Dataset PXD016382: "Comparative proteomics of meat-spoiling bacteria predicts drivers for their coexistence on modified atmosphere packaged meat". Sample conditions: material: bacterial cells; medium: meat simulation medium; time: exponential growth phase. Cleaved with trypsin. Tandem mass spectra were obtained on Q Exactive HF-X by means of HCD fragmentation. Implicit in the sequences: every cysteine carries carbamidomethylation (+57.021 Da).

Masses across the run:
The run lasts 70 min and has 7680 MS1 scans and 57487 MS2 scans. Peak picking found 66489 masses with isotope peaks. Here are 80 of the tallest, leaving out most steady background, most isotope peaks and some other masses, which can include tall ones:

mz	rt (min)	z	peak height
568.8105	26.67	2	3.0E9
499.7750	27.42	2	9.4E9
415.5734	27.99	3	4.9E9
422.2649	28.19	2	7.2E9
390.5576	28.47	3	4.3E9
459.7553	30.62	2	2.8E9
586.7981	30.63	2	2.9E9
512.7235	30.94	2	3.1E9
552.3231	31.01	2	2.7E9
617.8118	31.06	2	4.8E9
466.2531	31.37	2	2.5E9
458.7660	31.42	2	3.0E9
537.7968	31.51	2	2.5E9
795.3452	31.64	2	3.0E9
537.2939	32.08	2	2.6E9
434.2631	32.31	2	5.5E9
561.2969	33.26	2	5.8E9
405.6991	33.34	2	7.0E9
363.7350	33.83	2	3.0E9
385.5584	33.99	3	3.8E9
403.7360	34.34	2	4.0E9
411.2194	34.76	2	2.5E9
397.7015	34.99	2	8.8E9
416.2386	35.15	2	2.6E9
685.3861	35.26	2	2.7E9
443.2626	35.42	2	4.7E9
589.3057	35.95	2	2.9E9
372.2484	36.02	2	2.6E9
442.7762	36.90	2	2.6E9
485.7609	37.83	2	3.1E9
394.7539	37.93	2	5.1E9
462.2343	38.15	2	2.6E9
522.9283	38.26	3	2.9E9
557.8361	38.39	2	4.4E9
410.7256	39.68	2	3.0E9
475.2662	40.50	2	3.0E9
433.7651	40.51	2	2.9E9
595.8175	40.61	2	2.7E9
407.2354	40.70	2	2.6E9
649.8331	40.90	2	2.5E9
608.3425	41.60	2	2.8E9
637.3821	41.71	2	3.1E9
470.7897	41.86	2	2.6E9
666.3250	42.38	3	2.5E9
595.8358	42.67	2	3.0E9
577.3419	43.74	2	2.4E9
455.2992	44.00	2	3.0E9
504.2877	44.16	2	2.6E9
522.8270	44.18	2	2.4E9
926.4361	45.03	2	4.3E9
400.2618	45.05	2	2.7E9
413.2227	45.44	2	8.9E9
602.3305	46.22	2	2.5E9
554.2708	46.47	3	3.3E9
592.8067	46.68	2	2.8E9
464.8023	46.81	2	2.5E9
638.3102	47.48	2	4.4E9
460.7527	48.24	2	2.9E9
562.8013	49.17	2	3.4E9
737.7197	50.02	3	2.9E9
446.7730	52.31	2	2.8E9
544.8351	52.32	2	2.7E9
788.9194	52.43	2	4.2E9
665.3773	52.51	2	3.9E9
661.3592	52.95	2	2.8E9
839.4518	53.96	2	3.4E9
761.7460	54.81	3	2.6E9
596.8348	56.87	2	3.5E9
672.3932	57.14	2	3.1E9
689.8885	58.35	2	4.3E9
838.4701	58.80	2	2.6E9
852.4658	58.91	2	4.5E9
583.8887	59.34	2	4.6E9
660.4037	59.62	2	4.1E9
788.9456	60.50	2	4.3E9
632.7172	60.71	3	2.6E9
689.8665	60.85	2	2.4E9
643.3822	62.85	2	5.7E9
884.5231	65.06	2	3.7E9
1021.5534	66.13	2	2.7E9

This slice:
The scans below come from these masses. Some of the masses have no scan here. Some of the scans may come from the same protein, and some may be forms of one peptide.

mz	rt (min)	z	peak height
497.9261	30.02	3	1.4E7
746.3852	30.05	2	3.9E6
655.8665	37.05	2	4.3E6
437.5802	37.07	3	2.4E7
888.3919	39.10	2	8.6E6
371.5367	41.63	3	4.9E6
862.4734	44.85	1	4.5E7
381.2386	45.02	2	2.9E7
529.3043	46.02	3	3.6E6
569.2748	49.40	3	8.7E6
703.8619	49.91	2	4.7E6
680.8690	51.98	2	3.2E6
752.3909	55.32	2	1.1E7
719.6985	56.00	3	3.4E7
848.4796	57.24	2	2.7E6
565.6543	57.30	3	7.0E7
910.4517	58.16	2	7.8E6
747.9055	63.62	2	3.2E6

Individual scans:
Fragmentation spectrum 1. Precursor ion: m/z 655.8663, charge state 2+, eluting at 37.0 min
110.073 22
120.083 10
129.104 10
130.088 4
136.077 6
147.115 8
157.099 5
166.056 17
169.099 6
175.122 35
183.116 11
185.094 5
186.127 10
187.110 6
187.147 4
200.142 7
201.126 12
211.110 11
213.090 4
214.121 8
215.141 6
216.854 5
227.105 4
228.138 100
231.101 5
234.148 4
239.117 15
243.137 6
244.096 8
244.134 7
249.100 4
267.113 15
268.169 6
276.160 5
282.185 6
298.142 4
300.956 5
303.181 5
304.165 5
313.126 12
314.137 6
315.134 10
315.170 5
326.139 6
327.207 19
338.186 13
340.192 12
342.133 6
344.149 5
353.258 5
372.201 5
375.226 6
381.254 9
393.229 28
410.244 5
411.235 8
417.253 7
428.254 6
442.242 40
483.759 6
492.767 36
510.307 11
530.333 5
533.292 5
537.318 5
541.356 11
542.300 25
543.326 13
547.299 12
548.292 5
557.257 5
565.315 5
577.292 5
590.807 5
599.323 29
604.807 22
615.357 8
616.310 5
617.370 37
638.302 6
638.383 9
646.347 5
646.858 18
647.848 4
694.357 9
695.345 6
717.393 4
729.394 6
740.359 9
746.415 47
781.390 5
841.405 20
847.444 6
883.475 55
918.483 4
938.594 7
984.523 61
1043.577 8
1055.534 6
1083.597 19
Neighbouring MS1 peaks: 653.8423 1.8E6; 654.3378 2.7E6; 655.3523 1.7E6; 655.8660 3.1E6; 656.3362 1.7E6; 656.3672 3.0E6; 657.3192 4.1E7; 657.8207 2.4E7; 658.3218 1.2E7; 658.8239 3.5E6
Peptide call: LNVTHESIIER [secure]
Source protein: Hydroquinone-specific extradiol dioxygenase (mhqA, A0A2X0RZK8)
Ions assigned: {"110.073": "imm. H", "175.122": "y1+", "183.116": "VT-H2O internal", "186.127": "NV-CO internal", "200.142": "a2+", "201.126": "VT internal", "211.110": "b2-NH3+", "214.121": "NV internal", "215.141": "IE-CO internal", "228.138": "b2+", "239.117": "TH internal", "243.137": "IE internal", "249.100": "HE-H2O internal", "267.113": "HE internal", "304.165": "y2+", "315.170": "NVT internal", "327.207": "b3+", "338.186": "VTH internal", "410.244": "b4-H2O+", "417.253": "y3+", "428.254": "b4+", "442.242": "y7++", "483.759": "y8-H2O++", "492.767": "y8++", "530.333": "y4+", "533.292": "y9-H2O++", "542.300": "y9++", "548.292": "b5-NH3+", "565.315": "b5+", "590.807": "y10-NH3++", "599.323": "y10++", "617.370": "y5+", "646.858": "prec-H2O++", "694.357": "b6+", "729.394": "y6-NH3+", "746.415": "y6+", "781.390": "b7+", "883.475": "y7+", "984.523": "y8+", "1083.597": "y9+"}

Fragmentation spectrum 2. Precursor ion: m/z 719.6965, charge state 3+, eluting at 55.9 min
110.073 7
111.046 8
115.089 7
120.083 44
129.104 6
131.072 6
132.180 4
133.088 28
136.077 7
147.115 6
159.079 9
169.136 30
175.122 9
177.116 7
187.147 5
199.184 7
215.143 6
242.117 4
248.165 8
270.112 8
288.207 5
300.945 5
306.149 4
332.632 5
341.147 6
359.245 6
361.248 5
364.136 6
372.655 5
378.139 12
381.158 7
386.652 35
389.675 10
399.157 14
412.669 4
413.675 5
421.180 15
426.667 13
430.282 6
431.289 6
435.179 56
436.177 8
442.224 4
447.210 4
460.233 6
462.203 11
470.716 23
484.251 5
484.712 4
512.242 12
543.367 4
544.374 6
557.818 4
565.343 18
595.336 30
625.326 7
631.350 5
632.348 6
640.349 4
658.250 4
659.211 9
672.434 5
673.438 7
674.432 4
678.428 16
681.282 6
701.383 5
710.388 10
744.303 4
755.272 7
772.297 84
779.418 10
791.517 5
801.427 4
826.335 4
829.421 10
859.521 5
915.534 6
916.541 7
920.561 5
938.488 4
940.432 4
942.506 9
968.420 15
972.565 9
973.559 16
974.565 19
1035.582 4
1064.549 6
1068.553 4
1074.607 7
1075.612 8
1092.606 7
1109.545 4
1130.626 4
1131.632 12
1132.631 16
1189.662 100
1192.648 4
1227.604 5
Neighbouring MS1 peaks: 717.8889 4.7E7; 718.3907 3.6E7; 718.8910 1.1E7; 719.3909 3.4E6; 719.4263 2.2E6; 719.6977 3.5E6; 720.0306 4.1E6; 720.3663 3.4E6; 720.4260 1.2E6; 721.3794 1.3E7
Peptide call: LSHCCNPVPGDEIIGFITK [secure]
Source protein: GTP pyrophosphokinase (rsh, A0A1D2KV69)
Ions assigned: {"110.073": "imm. H", "120.083": "imm. F", "129.104": "y1-H2O+", "147.115": "y1+", "187.147": "IT-CO internal", "215.143": "IT internal", "248.165": "y2+", "270.112": "PGD internal", "361.248": "y3+", "378.139": "b6-NH3++", "386.652": "b6++", "399.157": "PGDE internal", "426.667": "b7-NH3++", "435.179": "b7++", "484.712": "b8++", "512.242": "PGDEI internal", "565.343": "y5+", "595.336": "y11++", "625.326": "PGDEII internal", "658.250": "b5+", "678.428": "y6+", "744.303": "a6+", "755.272": "b6-NH3+", "772.297": "b6+", "791.517": "y7+", "920.561": "y8+", "968.420": "b8+", "1035.582": "y9+", "1074.607": "y10-H2O+", "1075.612": "y10-H2O+ isotope", "1092.606": "y10+", "1189.662": "y11+"}

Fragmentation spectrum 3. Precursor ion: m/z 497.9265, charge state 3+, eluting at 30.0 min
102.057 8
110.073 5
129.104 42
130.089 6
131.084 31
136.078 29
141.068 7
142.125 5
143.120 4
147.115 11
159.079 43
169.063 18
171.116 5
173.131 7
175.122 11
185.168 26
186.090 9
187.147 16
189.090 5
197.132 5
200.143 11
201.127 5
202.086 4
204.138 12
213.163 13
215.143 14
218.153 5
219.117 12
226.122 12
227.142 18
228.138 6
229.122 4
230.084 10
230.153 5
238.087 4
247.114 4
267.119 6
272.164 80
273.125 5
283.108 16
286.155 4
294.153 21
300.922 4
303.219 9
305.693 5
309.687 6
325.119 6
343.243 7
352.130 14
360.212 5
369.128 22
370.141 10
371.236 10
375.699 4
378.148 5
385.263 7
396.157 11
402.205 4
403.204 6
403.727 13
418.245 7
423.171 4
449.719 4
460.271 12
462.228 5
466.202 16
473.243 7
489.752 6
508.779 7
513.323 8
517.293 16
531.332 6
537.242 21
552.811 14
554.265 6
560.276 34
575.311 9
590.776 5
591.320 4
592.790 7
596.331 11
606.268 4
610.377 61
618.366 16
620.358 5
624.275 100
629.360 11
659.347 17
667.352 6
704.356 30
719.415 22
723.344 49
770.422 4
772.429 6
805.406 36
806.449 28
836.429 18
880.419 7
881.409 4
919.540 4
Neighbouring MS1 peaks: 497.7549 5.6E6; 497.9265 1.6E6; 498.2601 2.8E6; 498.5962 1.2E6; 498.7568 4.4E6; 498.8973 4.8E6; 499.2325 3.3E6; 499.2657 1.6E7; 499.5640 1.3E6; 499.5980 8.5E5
Peptide call: EGNSANLSTSIDRK [secure]
Source protein: GTP pyrophosphokinase (rsh, A0A1D2KV69)
Ions assigned: {"102.057": "a1+", "129.104": "y1-H2O+", "130.089": "y1-NH3+", "147.115": "y1+", "159.079": "a2+", "169.063": "b2-H2O+", "273.125": "a3+", "283.108": "b3-H2O+", "303.219": "y2+", "309.687": "y5++", "360.212": "y6++", "370.141": "b4-H2O+", "403.727": "y7++", "418.245": "y3+", "460.271": "y8++", "508.779": "y9-NH3++", "513.323": "y4-H2O+", "517.293": "y9++", "531.332": "y4+", "552.811": "y10++", "596.331": "y11++", "618.366": "y5+", "719.415": "y6+", "806.449": "y7+", "919.540": "y8+"}
Likely co-fragmented peptide: SALVSAGDM[+15.9949]K/2 at m/z 497.76, with b3+ 272.164, y2+ 294.153, b4+ 371.236, y4+ 466.202, y5+ 537.242, y6+ 624.275, y7+ 723.344, y8+ 836.429

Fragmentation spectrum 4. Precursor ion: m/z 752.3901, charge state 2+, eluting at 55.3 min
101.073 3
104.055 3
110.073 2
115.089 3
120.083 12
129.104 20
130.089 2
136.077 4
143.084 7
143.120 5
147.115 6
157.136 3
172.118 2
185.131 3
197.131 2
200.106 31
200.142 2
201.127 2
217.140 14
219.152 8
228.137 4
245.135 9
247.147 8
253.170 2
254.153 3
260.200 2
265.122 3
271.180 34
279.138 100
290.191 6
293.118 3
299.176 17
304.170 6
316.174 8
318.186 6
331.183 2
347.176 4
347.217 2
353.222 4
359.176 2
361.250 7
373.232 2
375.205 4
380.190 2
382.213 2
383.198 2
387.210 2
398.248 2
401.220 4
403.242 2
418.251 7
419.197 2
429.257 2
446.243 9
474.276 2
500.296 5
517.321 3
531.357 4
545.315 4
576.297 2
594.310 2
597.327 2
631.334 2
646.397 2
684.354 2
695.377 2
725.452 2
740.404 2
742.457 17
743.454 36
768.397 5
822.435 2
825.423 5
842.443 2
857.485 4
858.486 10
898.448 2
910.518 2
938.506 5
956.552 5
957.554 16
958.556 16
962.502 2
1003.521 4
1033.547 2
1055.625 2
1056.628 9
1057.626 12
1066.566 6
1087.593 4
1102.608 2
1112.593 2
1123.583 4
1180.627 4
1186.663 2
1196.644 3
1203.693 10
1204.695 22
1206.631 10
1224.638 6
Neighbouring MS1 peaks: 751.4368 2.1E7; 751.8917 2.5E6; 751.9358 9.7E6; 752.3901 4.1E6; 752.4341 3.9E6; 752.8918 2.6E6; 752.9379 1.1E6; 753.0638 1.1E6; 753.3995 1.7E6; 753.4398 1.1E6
Peptide call: YEVTLEVYAFNR [probable]
Source protein: GTP pyrophosphokinase (rsh, A0A1D2KV69)
Ions assigned: {"120.083": "imm. F", "136.077": "imm. Y", "265.122": "a2+", "293.118": "b2+", "419.197": "y3-NH3+", "597.327": "y10-H2O++", "898.448": "y7+", "1112.593": "y9+"}

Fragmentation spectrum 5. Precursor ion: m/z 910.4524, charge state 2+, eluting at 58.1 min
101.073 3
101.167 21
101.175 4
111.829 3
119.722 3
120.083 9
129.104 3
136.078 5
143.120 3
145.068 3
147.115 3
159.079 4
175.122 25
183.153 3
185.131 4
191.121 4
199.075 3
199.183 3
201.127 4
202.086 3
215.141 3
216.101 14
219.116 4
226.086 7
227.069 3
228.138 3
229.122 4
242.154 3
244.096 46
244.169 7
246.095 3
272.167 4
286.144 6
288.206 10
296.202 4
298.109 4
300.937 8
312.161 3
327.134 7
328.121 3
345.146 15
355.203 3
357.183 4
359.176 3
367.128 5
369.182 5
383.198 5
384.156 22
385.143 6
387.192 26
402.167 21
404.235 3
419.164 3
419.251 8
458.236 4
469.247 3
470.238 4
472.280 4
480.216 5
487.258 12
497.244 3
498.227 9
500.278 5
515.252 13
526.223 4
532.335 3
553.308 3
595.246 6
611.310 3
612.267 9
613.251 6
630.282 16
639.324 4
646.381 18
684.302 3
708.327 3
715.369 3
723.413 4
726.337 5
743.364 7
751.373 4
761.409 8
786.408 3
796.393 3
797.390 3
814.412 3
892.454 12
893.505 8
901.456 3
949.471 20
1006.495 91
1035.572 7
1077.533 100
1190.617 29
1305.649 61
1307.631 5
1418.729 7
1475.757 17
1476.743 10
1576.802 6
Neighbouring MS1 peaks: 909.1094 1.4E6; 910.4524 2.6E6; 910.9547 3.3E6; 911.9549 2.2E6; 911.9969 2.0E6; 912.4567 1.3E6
Peptide call: NETGIDIAGGMDNLMLR [secure]
Source protein: GTP pyrophosphokinase (rsh, A0A1D2KV69)
Ions assigned: {"159.079": "TG internal", "175.122": "y1+", "185.131": "IA internal", "201.127": "ID-CO internal", "216.101": "a2+", "226.086": "b2-H2O+", "227.069": "b2-NH3+", "228.138": "NL internal", "229.122": "ID internal", "242.154": "IAG internal", "244.096": "b2+", "246.095": "GGM internal", "286.144": "GID internal", "288.206": "y2+", "327.134": "b3-H2O+", "328.121": "b3-NH3+", "345.146": "b3+", "357.183": "DIAG internal", "384.156": "b4-H2O+", "385.143": "b4-NH3+", "387.192": "TGID internal", "402.167": "b4+", "419.251": "y3+", "487.258": "a5+", "497.244": "b5-H2O+", "498.227": "b5-NH3+", "515.252": "b5+", "532.335": "y4+", "612.267": "b6-H2O+", "613.251": "b6-NH3+", "630.282": "b6+", "646.381": "y5+", "715.369": "a7+", "726.337": "b7-NH3+", "743.364": "b7+", "761.409": "y6+", "786.408": "a8+", "796.393": "b8-H2O+", "814.412": "b8+", "892.454": "y7+", "949.471": "y8+", "1006.495": "y9+", "1077.533": "y10+", "1190.617": "y11+", "1305.649": "y12+", "1418.729": "y13+", "1475.757": "y14+", "1576.802": "y15+"}

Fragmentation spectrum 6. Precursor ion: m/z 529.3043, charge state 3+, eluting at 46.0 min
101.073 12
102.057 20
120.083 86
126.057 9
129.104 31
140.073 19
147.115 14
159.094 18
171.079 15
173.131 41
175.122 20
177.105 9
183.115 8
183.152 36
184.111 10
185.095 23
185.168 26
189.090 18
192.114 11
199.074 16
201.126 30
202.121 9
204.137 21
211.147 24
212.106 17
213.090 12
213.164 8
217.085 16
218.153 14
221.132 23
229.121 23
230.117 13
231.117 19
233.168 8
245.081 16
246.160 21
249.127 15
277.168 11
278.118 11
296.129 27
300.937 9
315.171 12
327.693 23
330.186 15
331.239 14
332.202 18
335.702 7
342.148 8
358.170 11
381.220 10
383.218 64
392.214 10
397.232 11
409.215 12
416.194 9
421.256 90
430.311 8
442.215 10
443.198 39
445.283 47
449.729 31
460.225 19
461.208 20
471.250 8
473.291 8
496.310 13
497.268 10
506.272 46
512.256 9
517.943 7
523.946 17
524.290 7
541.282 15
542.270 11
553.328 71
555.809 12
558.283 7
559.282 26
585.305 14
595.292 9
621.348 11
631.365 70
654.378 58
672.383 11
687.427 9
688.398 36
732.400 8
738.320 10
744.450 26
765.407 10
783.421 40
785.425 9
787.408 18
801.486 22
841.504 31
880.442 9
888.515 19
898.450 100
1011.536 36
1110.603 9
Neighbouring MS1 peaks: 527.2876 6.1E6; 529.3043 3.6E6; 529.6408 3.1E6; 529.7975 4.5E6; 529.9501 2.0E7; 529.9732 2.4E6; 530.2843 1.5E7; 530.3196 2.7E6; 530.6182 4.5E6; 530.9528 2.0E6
Peptide call: VKDQNLSIEEVIAK [probable]
Source protein: GTP pyrophosphokinase (rsh, A0A1D2KV69)
Ions assigned: {"101.073": "imm. Q", "102.057": "imm. E", "129.104": "y1-H2O+", "147.115": "y1+", "201.126": "y2-NH3+", "211.147": "b2-NH3+", "218.153": "y2+", "331.239": "y3+", "335.702": "y6-H2O++", "430.311": "y4+", "585.305": "b5+", "688.398": "y6+", "785.425": "b7+", "801.486": "y7+", "888.515": "y8+"}
Likely co-fragmented peptide: ESPLWLQGK/2 at m/z 529.30, with y2+ 204.137, b2+ 217.085, y4+ 445.283, y5+ 631.365, y6+ 744.450, y7+ 841.504

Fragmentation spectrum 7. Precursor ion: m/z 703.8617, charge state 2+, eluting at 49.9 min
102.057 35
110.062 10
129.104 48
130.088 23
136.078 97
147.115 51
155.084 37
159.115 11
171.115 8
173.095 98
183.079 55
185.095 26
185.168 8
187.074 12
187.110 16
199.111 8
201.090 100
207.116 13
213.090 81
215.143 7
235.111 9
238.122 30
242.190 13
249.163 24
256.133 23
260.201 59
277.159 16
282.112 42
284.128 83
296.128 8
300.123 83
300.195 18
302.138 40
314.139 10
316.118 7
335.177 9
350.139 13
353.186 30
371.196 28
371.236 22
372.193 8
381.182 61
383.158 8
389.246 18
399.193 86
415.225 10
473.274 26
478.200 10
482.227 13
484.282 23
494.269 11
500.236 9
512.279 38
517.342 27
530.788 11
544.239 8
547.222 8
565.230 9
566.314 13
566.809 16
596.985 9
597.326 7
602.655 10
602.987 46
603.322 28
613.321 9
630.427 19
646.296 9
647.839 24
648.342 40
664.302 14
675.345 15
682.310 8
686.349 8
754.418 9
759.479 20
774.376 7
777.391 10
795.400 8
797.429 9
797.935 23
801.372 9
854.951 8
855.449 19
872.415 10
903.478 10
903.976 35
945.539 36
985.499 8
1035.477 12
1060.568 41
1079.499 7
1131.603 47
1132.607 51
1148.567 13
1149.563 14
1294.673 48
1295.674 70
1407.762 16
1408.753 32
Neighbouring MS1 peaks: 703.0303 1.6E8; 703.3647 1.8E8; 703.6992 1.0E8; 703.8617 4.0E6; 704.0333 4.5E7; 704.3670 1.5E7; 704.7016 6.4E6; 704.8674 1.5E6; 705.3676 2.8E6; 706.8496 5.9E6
Peptide call: unknown

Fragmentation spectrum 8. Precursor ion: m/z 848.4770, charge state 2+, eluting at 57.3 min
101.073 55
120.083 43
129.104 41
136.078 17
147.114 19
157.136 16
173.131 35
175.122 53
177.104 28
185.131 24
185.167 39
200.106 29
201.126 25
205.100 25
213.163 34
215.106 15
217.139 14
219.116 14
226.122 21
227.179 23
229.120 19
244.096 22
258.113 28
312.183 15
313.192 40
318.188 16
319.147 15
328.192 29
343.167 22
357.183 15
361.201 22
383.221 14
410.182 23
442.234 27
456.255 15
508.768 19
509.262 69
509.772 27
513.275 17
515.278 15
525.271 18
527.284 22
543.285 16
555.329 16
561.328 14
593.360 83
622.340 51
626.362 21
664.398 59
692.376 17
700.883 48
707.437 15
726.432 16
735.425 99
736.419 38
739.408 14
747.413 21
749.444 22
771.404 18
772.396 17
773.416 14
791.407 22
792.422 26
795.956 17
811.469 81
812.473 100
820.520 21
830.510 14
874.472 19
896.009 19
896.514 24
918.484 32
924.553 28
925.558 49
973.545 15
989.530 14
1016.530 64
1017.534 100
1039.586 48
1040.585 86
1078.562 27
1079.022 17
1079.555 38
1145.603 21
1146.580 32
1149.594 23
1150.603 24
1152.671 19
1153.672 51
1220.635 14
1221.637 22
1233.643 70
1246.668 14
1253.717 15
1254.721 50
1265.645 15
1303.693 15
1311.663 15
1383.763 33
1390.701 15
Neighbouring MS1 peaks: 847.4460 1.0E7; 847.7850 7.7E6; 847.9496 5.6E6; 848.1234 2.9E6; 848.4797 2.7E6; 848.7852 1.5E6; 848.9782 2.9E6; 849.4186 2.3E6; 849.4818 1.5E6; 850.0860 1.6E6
Peptide call: IAQETLDIFAPLAHR picked at isotope +1 [secure]
Source protein: GTP pyrophosphokinase (rsh, A0A1D2KV69)
Ions assigned: {"101.073": "imm. Q", "120.083": "imm. F", "157.136": "a2+", "175.122": "y1+", "185.131": "b2+", "312.183": "y2+", "313.192": "b3+", "383.221": "y3+", "442.234": "b4+", "525.271": "b5-H2O+", "543.285": "b5+", "593.360": "y5+", "664.398": "y6+", "771.404": "b7+", "811.469": "y7+", "812.473": "y7+ isotope", "924.553": "y8+", "925.558": "y8+ isotope", "1039.586": "y9+", "1040.585": "y9+ isotope", "1152.671": "y10+", "1153.672": "y10+ isotope", "1253.717": "y11+", "1254.721": "y11+ isotope", "1383.763": "b13+"}

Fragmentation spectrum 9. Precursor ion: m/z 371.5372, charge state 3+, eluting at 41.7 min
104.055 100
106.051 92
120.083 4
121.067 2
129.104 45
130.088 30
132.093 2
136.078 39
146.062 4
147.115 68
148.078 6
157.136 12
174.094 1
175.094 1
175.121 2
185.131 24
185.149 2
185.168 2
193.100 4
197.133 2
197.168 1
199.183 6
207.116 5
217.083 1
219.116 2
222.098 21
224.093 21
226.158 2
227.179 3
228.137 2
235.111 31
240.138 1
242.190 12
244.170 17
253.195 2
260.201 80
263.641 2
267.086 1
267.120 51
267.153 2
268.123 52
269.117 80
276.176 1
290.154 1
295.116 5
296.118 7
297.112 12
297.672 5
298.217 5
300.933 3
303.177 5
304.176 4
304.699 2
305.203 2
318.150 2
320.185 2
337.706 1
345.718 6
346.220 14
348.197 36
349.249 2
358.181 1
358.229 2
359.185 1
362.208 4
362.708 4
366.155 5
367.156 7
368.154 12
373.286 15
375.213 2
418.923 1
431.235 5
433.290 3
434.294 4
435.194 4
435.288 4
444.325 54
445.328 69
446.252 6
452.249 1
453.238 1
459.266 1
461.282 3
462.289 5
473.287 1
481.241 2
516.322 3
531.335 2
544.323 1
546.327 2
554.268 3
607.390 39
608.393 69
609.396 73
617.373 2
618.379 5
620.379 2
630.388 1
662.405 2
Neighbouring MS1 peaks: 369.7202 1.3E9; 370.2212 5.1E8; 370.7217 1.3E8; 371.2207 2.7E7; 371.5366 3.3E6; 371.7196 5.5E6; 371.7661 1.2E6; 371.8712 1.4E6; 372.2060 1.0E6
Peptide call: FKDYIAMPK [secure]
Source protein: GTP pyrophosphokinase (rsh, A0A1D2KV69)
Ions assigned: {"104.055": "imm. M", "120.083": "imm. F", "129.104": "y1-H2O+", "130.088": "y1-NH3+", "136.078": "imm. Y", "147.115": "y1+", "226.158": "y2-H2O+", "244.170": "y2+", "276.176": "b2+", "348.197": "YIA internal", "358.181": "y3-NH3+", "375.213": "y3+", "446.252": "y4+", "554.268": "b4+"}

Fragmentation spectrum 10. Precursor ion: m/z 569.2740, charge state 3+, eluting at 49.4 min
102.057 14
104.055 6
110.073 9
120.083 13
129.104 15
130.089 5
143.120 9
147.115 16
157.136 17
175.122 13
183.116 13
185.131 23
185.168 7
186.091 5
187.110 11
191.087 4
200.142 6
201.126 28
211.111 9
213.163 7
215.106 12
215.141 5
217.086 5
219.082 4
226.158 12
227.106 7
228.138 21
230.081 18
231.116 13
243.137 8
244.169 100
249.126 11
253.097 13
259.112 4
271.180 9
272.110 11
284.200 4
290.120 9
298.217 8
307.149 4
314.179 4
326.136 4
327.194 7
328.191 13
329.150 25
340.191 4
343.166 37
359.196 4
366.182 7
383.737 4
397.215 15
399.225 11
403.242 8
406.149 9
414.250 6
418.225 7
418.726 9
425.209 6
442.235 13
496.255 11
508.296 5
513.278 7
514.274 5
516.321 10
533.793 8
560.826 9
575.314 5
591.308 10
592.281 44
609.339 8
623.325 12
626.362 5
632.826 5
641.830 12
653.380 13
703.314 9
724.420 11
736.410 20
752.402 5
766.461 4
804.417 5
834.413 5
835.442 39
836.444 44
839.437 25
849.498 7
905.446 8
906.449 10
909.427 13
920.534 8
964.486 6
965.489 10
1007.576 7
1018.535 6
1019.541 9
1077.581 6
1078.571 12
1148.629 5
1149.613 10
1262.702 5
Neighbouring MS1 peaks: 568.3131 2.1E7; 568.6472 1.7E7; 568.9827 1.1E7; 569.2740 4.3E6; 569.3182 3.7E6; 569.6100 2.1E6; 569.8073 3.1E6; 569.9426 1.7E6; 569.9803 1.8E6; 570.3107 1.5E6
Peptide call: EFM[+15.9949]TDDNLAHIIDR [probable]
Source protein: GTP pyrophosphokinase (rsh, A0A1D2KV69)
Ions assigned: {"102.057": "a1+", "104.055": "imm. M", "110.073": "imm. H", "120.083": "imm. F", "175.122": "y1+", "249.126": "a2+", "259.112": "b2-H2O+", "327.194": "y5++", "406.149": "b3-H2O+", "516.321": "y4+", "533.793": "y9++", "591.308": "y10++", "632.826": "y11-H2O++", "641.830": "y11++", "653.380": "y5+", "724.420": "y6+"}
Likely co-fragmented peptide: INDVLALEPEIHDPK/3 at m/z 568.31, with y1+ 147.115, b2+ 228.138, y2+ 244.169, b3+ 343.166, y3+ 359.196, b4+ 442.235, y4+ 496.255, b6+ 626.362, y7+ 835.442, y8+ 964.486

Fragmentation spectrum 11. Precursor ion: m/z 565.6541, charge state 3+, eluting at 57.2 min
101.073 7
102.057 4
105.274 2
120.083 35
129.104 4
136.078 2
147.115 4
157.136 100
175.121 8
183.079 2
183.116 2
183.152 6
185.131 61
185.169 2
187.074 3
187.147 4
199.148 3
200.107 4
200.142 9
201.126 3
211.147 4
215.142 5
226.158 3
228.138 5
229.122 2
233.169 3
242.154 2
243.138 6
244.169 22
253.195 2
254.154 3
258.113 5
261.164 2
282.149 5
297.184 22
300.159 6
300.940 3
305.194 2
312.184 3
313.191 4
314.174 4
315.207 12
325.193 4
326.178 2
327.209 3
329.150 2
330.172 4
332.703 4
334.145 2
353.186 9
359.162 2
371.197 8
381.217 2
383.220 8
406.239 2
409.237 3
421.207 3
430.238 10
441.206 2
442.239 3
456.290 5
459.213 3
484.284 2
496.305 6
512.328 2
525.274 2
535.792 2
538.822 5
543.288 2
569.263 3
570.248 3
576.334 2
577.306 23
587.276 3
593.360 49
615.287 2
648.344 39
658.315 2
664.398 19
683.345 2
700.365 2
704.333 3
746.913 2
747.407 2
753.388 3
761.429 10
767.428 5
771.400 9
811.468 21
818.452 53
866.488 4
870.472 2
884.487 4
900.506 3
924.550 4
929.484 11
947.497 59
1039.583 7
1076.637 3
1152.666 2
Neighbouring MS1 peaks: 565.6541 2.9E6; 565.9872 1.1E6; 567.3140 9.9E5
Peptide call: IAQETLDIFAPLAHR [secure]
Source protein: GTP pyrophosphokinase (rsh, A0A1D2KV69)
Ions assigned: {"101.073": "imm. Q", "102.057": "imm. E", "120.083": "imm. F", "157.136": "a2+", "175.121": "y1+", "183.152": "PL-CO internal", "185.131": "b2+", "187.147": "TL-CO internal", "200.107": "AQ internal", "201.126": "LD-CO internal", "211.147": "PL internal", "215.142": "TL internal", "229.122": "LD internal", "233.169": "IF-CO internal", "258.113": "QE internal", "261.164": "IF internal", "297.184": "y5++", "312.184": "y2+", "313.191": "b3+", "329.150": "AQE internal", "330.172": "TLD internal", "332.703": "y6++", "359.162": "QET internal", "383.220": "y3+", "406.239": "y7++", "442.239": "b4+", "459.213": "ETLD internal", "496.305": "y4+", "525.274": "b5-H2O+", "543.288": "b5+", "576.334": "y5-NH3+", "593.360": "y5+", "664.398": "y6+", "746.913": "y13-H2O++", "747.407": "y13-NH3++", "753.388": "b7-H2O+", "771.400": "b7+", "811.468": "y7+", "884.487": "b8+", "924.550": "y8+", "1039.583": "y9+", "1152.666": "y10+"}

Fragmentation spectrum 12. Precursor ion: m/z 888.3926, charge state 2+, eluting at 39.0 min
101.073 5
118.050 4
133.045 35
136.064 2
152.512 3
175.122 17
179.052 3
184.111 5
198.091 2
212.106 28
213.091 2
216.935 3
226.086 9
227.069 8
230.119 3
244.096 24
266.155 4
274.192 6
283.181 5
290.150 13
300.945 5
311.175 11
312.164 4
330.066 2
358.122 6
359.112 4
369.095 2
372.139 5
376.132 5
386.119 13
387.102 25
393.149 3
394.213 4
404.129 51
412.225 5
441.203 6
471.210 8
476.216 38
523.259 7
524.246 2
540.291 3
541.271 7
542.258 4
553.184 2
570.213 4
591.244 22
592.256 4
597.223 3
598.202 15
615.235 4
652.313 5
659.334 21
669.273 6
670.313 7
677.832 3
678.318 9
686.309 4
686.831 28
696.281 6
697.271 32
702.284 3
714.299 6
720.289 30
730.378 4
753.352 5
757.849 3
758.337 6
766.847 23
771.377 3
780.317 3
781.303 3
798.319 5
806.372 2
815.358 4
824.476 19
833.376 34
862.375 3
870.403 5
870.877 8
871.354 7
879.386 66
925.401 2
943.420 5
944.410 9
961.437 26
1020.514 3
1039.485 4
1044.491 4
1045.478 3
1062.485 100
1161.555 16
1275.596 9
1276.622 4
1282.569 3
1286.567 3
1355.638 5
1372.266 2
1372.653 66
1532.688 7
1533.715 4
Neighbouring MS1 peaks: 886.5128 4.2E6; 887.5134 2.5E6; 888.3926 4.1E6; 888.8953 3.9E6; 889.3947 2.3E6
Peptide call: QDCPNVTQLEDGEDR [secure]
Source protein: GTP pyrophosphokinase (rsh, A0A1D2KV69)
Ions assigned: {"101.073": "a1+", "133.045": "imm. C(cam)", "175.122": "y1+", "184.111": "PN-CO internal", "212.106": "PN internal", "226.086": "b2-H2O+", "227.069": "b2-NH3+", "230.119": "TQ internal", "244.096": "b2+", "290.150": "y2+", "311.175": "PNV internal", "372.139": "CPN internal", "376.132": "a3+", "386.119": "b3-H2O+", "387.102": "b3-NH3+", "404.129": "b3+", "412.225": "PNVT internal", "471.210": "CPNV internal", "476.216": "y4+", "591.244": "y5+", "597.223": "b5-H2O+", "598.202": "b5-NH3+", "677.832": "y12-H2O++", "678.318": "y12-NH3++", "686.831": "y12++", "696.281": "b6-H2O+", "697.271": "b6-NH3+", "702.284": "y6-H2O+", "714.299": "b6+", "720.289": "y6+", "757.849": "y13-H2O++", "758.337": "y13-NH3++", "766.847": "y13++", "798.319": "b7-NH3+", "815.358": "y7-H2O+", "833.376": "y7+", "879.386": "prec-H2O++", "925.401": "b8-H2O+", "943.420": "y8-H2O+", "944.410": "y8-NH3+", "961.437": "y8+", "1062.485": "y9+", "1161.555": "y10+", "1275.596": "y11+", "1355.638": "y12-NH3+", "1372.653": "y12+", "1532.688": "y13+"}

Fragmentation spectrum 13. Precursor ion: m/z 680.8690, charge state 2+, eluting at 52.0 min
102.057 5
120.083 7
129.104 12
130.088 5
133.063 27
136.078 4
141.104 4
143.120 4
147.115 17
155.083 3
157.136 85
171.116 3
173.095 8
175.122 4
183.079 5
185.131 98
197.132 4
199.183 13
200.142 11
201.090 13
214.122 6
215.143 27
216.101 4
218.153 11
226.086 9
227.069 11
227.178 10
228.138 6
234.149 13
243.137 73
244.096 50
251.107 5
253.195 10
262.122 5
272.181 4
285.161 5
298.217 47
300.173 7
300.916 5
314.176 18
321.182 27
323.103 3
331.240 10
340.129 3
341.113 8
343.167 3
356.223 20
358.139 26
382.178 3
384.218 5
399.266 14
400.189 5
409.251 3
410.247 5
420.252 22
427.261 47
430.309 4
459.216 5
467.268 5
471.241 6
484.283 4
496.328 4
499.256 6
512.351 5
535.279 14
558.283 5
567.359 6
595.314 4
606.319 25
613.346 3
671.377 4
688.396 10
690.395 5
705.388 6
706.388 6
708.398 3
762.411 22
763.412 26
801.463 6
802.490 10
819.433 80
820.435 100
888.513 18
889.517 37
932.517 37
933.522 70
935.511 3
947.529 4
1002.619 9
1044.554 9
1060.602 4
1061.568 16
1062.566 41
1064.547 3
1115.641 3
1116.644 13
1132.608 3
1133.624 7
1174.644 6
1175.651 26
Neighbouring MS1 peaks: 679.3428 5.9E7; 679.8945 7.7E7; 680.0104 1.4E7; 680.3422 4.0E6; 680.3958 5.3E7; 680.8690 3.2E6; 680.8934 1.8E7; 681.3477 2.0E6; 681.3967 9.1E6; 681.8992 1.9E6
Peptide call: DQNLSIEEVIAK picked at isotope +2 [probable]
Source protein: GTP pyrophosphokinase (rsh, A0A1D2KV69)
Ions assigned: {"102.057": "imm. E", "129.104": "y1-H2O+", "130.088": "y1-NH3+", "147.115": "y1+", "200.142": "y2-H2O+", "216.101": "a2+", "218.153": "y2+", "226.086": "b2-H2O+", "227.069": "b2-NH3+", "244.096": "b2+", "331.240": "y3+", "340.129": "b3-H2O+", "341.113": "b3-NH3+", "358.139": "b3+", "430.309": "y4+", "613.346": "y11-H2O++", "671.377": "y6-NH3+", "688.396": "y6+", "888.513": "y8+", "889.517": "y8+ isotope", "1115.641": "y10+", "1116.644": "y10+ isotope"}

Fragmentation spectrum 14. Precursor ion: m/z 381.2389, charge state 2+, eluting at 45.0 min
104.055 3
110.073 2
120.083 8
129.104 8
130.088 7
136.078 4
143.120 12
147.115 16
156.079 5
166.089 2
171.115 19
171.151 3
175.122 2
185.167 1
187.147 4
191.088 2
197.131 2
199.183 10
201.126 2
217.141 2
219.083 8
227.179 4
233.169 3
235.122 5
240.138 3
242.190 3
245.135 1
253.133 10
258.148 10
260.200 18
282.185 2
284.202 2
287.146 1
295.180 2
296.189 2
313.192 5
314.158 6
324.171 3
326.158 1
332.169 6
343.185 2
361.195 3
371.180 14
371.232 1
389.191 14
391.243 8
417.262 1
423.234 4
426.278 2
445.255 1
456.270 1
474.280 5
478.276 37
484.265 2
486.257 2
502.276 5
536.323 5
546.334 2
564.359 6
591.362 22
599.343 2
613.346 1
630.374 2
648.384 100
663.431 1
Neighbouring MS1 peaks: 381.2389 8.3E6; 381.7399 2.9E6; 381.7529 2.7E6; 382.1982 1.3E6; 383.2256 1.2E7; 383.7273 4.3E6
Peptide call: LGISMIK [secure]
Source protein: GTP pyrophosphokinase (rsh, A0A1D2KV69)
Ions assigned: {"104.055": "imm. M", "129.104": "y1-H2O+", "130.088": "y1-NH3+", "143.120": "a2+", "147.115": "y1+", "171.115": "b2+", "191.088": "SM-CO internal", "201.126": "IS internal", "217.141": "MI-CO internal", "219.083": "SM internal", "240.138": "GIS-H2O internal", "242.190": "y2-H2O+", "245.135": "MI internal", "258.148": "GIS internal", "260.200": "y2+", "284.202": "b3+", "314.158": "ISM-H2O internal", "332.169": "ISM internal", "371.232": "b4+", "389.191": "GISM internal", "391.243": "y3+", "445.255": "ISMI internal", "474.280": "a5+", "478.276": "y4+", "484.265": "b5-H2O+", "502.276": "b5+", "591.362": "y5+", "630.374": "y6-H2O+", "648.384": "y6+"}

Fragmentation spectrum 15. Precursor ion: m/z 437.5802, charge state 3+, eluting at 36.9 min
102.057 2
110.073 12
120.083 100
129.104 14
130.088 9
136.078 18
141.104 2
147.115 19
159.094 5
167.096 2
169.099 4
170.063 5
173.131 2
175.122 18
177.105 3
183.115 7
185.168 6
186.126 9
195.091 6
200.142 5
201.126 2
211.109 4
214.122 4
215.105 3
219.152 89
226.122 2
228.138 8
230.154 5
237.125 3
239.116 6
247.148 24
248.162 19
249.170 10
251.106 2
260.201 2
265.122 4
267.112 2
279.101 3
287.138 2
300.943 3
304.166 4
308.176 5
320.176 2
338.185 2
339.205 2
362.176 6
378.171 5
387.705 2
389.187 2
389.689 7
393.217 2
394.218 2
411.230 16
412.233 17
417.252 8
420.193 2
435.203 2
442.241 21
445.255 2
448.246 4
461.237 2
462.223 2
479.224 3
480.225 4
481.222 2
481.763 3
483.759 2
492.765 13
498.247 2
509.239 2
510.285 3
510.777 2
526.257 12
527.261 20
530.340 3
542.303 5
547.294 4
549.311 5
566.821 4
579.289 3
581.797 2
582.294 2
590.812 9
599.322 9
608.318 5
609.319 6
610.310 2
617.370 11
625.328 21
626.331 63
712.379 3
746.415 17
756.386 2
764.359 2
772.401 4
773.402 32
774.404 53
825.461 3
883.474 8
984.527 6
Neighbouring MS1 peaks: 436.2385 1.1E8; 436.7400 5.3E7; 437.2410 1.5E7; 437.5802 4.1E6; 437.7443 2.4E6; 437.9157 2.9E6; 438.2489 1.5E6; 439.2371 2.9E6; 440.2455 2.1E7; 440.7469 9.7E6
The same neutral mass as scan 1, in a different charge state and at about the same time. Shared peaks include scan 1's y5+, y6+, y7+, y7++, y8+, y8++, y9++ and y10++.
Peptide call: LNVTHESIIER [secure]
Source protein: Hydroquinone-specific extradiol dioxygenase (mhqA, A0A2X0RZK8)
Ions assigned: {"102.057": "imm. E", "110.073": "imm. H", "175.122": "y1+", "200.142": "a2+", "211.109": "b2-NH3+", "228.138": "b2+", "287.138": "y2-NH3+", "304.166": "y2+", "320.176": "VTH-H2O internal", "338.185": "VTH internal", "411.230": "b4-NH3+", "417.252": "y3+", "442.241": "y7++", "483.759": "y8-H2O++", "492.765": "y8++", "530.340": "y4+", "542.303": "y9++", "590.812": "y10-NH3++", "599.322": "y10++", "617.370": "y5+", "746.415": "y6+", "883.474": "y7+", "984.527": "y8+"}

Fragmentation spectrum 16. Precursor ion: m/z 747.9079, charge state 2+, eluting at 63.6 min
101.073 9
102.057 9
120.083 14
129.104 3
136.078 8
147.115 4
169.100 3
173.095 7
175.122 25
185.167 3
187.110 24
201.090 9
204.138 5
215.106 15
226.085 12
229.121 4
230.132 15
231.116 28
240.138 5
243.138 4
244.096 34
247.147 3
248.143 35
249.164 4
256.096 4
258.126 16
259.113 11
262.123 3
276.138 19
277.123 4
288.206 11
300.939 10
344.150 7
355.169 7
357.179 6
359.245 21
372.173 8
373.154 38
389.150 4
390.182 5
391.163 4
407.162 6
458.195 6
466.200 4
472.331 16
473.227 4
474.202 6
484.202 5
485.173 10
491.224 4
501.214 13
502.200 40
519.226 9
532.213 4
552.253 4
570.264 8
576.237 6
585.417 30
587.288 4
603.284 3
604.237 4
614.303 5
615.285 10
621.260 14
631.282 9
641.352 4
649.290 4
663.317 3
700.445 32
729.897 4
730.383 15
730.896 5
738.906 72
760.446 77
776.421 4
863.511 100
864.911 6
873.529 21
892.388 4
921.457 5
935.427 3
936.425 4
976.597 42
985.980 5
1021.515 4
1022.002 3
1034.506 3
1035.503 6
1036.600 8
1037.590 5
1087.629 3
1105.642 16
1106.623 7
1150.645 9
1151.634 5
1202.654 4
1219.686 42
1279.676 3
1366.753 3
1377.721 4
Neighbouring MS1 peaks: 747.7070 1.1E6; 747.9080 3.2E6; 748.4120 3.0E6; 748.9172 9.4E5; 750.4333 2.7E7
Peptide call: QFNEIYDLLAIR [probable]
Source protein: GTP pyrophosphokinase (rsh, A0A1D2KV69)
Ions assigned: {"101.073": "a1+", "102.057": "imm. E", "120.083": "imm. F", "136.078": "imm. Y", "175.122": "y1+", "226.085": "NE-H2O internal", "229.121": "DL internal", "243.138": "EI internal", "244.096": "NE internal", "248.143": "a2+", "258.126": "b2-H2O+", "259.113": "b2-NH3+", "262.123": "FN internal", "276.138": "b2+", "288.206": "y2+", "357.179": "NEI internal", "359.245": "y3+", "372.173": "b3-H2O+", "373.154": "b3-NH3+", "390.182": "b3+", "391.163": "FNE internal", "472.331": "y4+", "501.214": "b4-H2O+", "502.200": "b4-NH3+", "519.226": "b4+", "585.417": "y5+", "614.303": "b5-H2O+", "615.285": "b5-NH3+", "700.445": "y6+", "738.906": "prec-H2O++", "863.511": "y7+", "892.388": "b7-H2O+", "976.597": "y8+", "1087.629": "y9-H2O+", "1105.642": "y9+", "1202.654": "y10-NH3+", "1219.686": "y10+", "1366.753": "y11+"}
Likely co-fragmented peptide: DVENYIPFEVLR/2 at m/z 747.39, with b2+ 215.106, b3+ 344.150, b4+ 458.195, b5+ 621.260, y6+ 760.446, y7+ 873.529, y8+ 1036.600, y9+ 1150.645

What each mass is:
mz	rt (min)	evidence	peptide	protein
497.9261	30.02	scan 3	EGNSANLSTSIDRK	rsh
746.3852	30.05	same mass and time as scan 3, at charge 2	EGNSANLSTSIDRK	rsh
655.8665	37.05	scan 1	LNVTHESIIER	mhqA
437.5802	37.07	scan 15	LNVTHESIIER	mhqA
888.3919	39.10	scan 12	QDCPNVTQLEDGEDR	rsh
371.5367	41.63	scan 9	FKDYIAMPK	rsh
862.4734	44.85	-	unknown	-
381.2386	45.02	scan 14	LGISMIK	rsh
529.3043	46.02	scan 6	VKDQNLSIEEVIAK	rsh
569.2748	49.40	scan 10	EFM[+15.9949]TDDNLAHIIDR	rsh
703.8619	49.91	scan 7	unknown	-
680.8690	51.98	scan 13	DQNLSIEEVIAK picked at isotope +2	rsh
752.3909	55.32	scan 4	YEVTLEVYAFNR	rsh
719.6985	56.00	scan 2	LSHCCNPVPGDEIIGFITK	rsh
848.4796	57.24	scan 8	IAQETLDIFAPLAHR picked at isotope +1	rsh
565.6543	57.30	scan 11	IAQETLDIFAPLAHR	rsh
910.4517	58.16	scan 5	NETGIDIAGGMDNLMLR	rsh
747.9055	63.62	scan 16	QFNEIYDLLAIR	rsh

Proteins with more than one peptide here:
- Scans 2, 3, 4, 5, 6, 8, 9, 10, 11, 12, 13, 14 and 16: 12 peptides of GTP pyrophosphokinase (rsh, A0A1D2KV69). These scans cover residues 2-15, 163-184, 258-269, 296-304, 348-361, 510-523, 590-625, 634-648 and 665-676 of its 742 residues.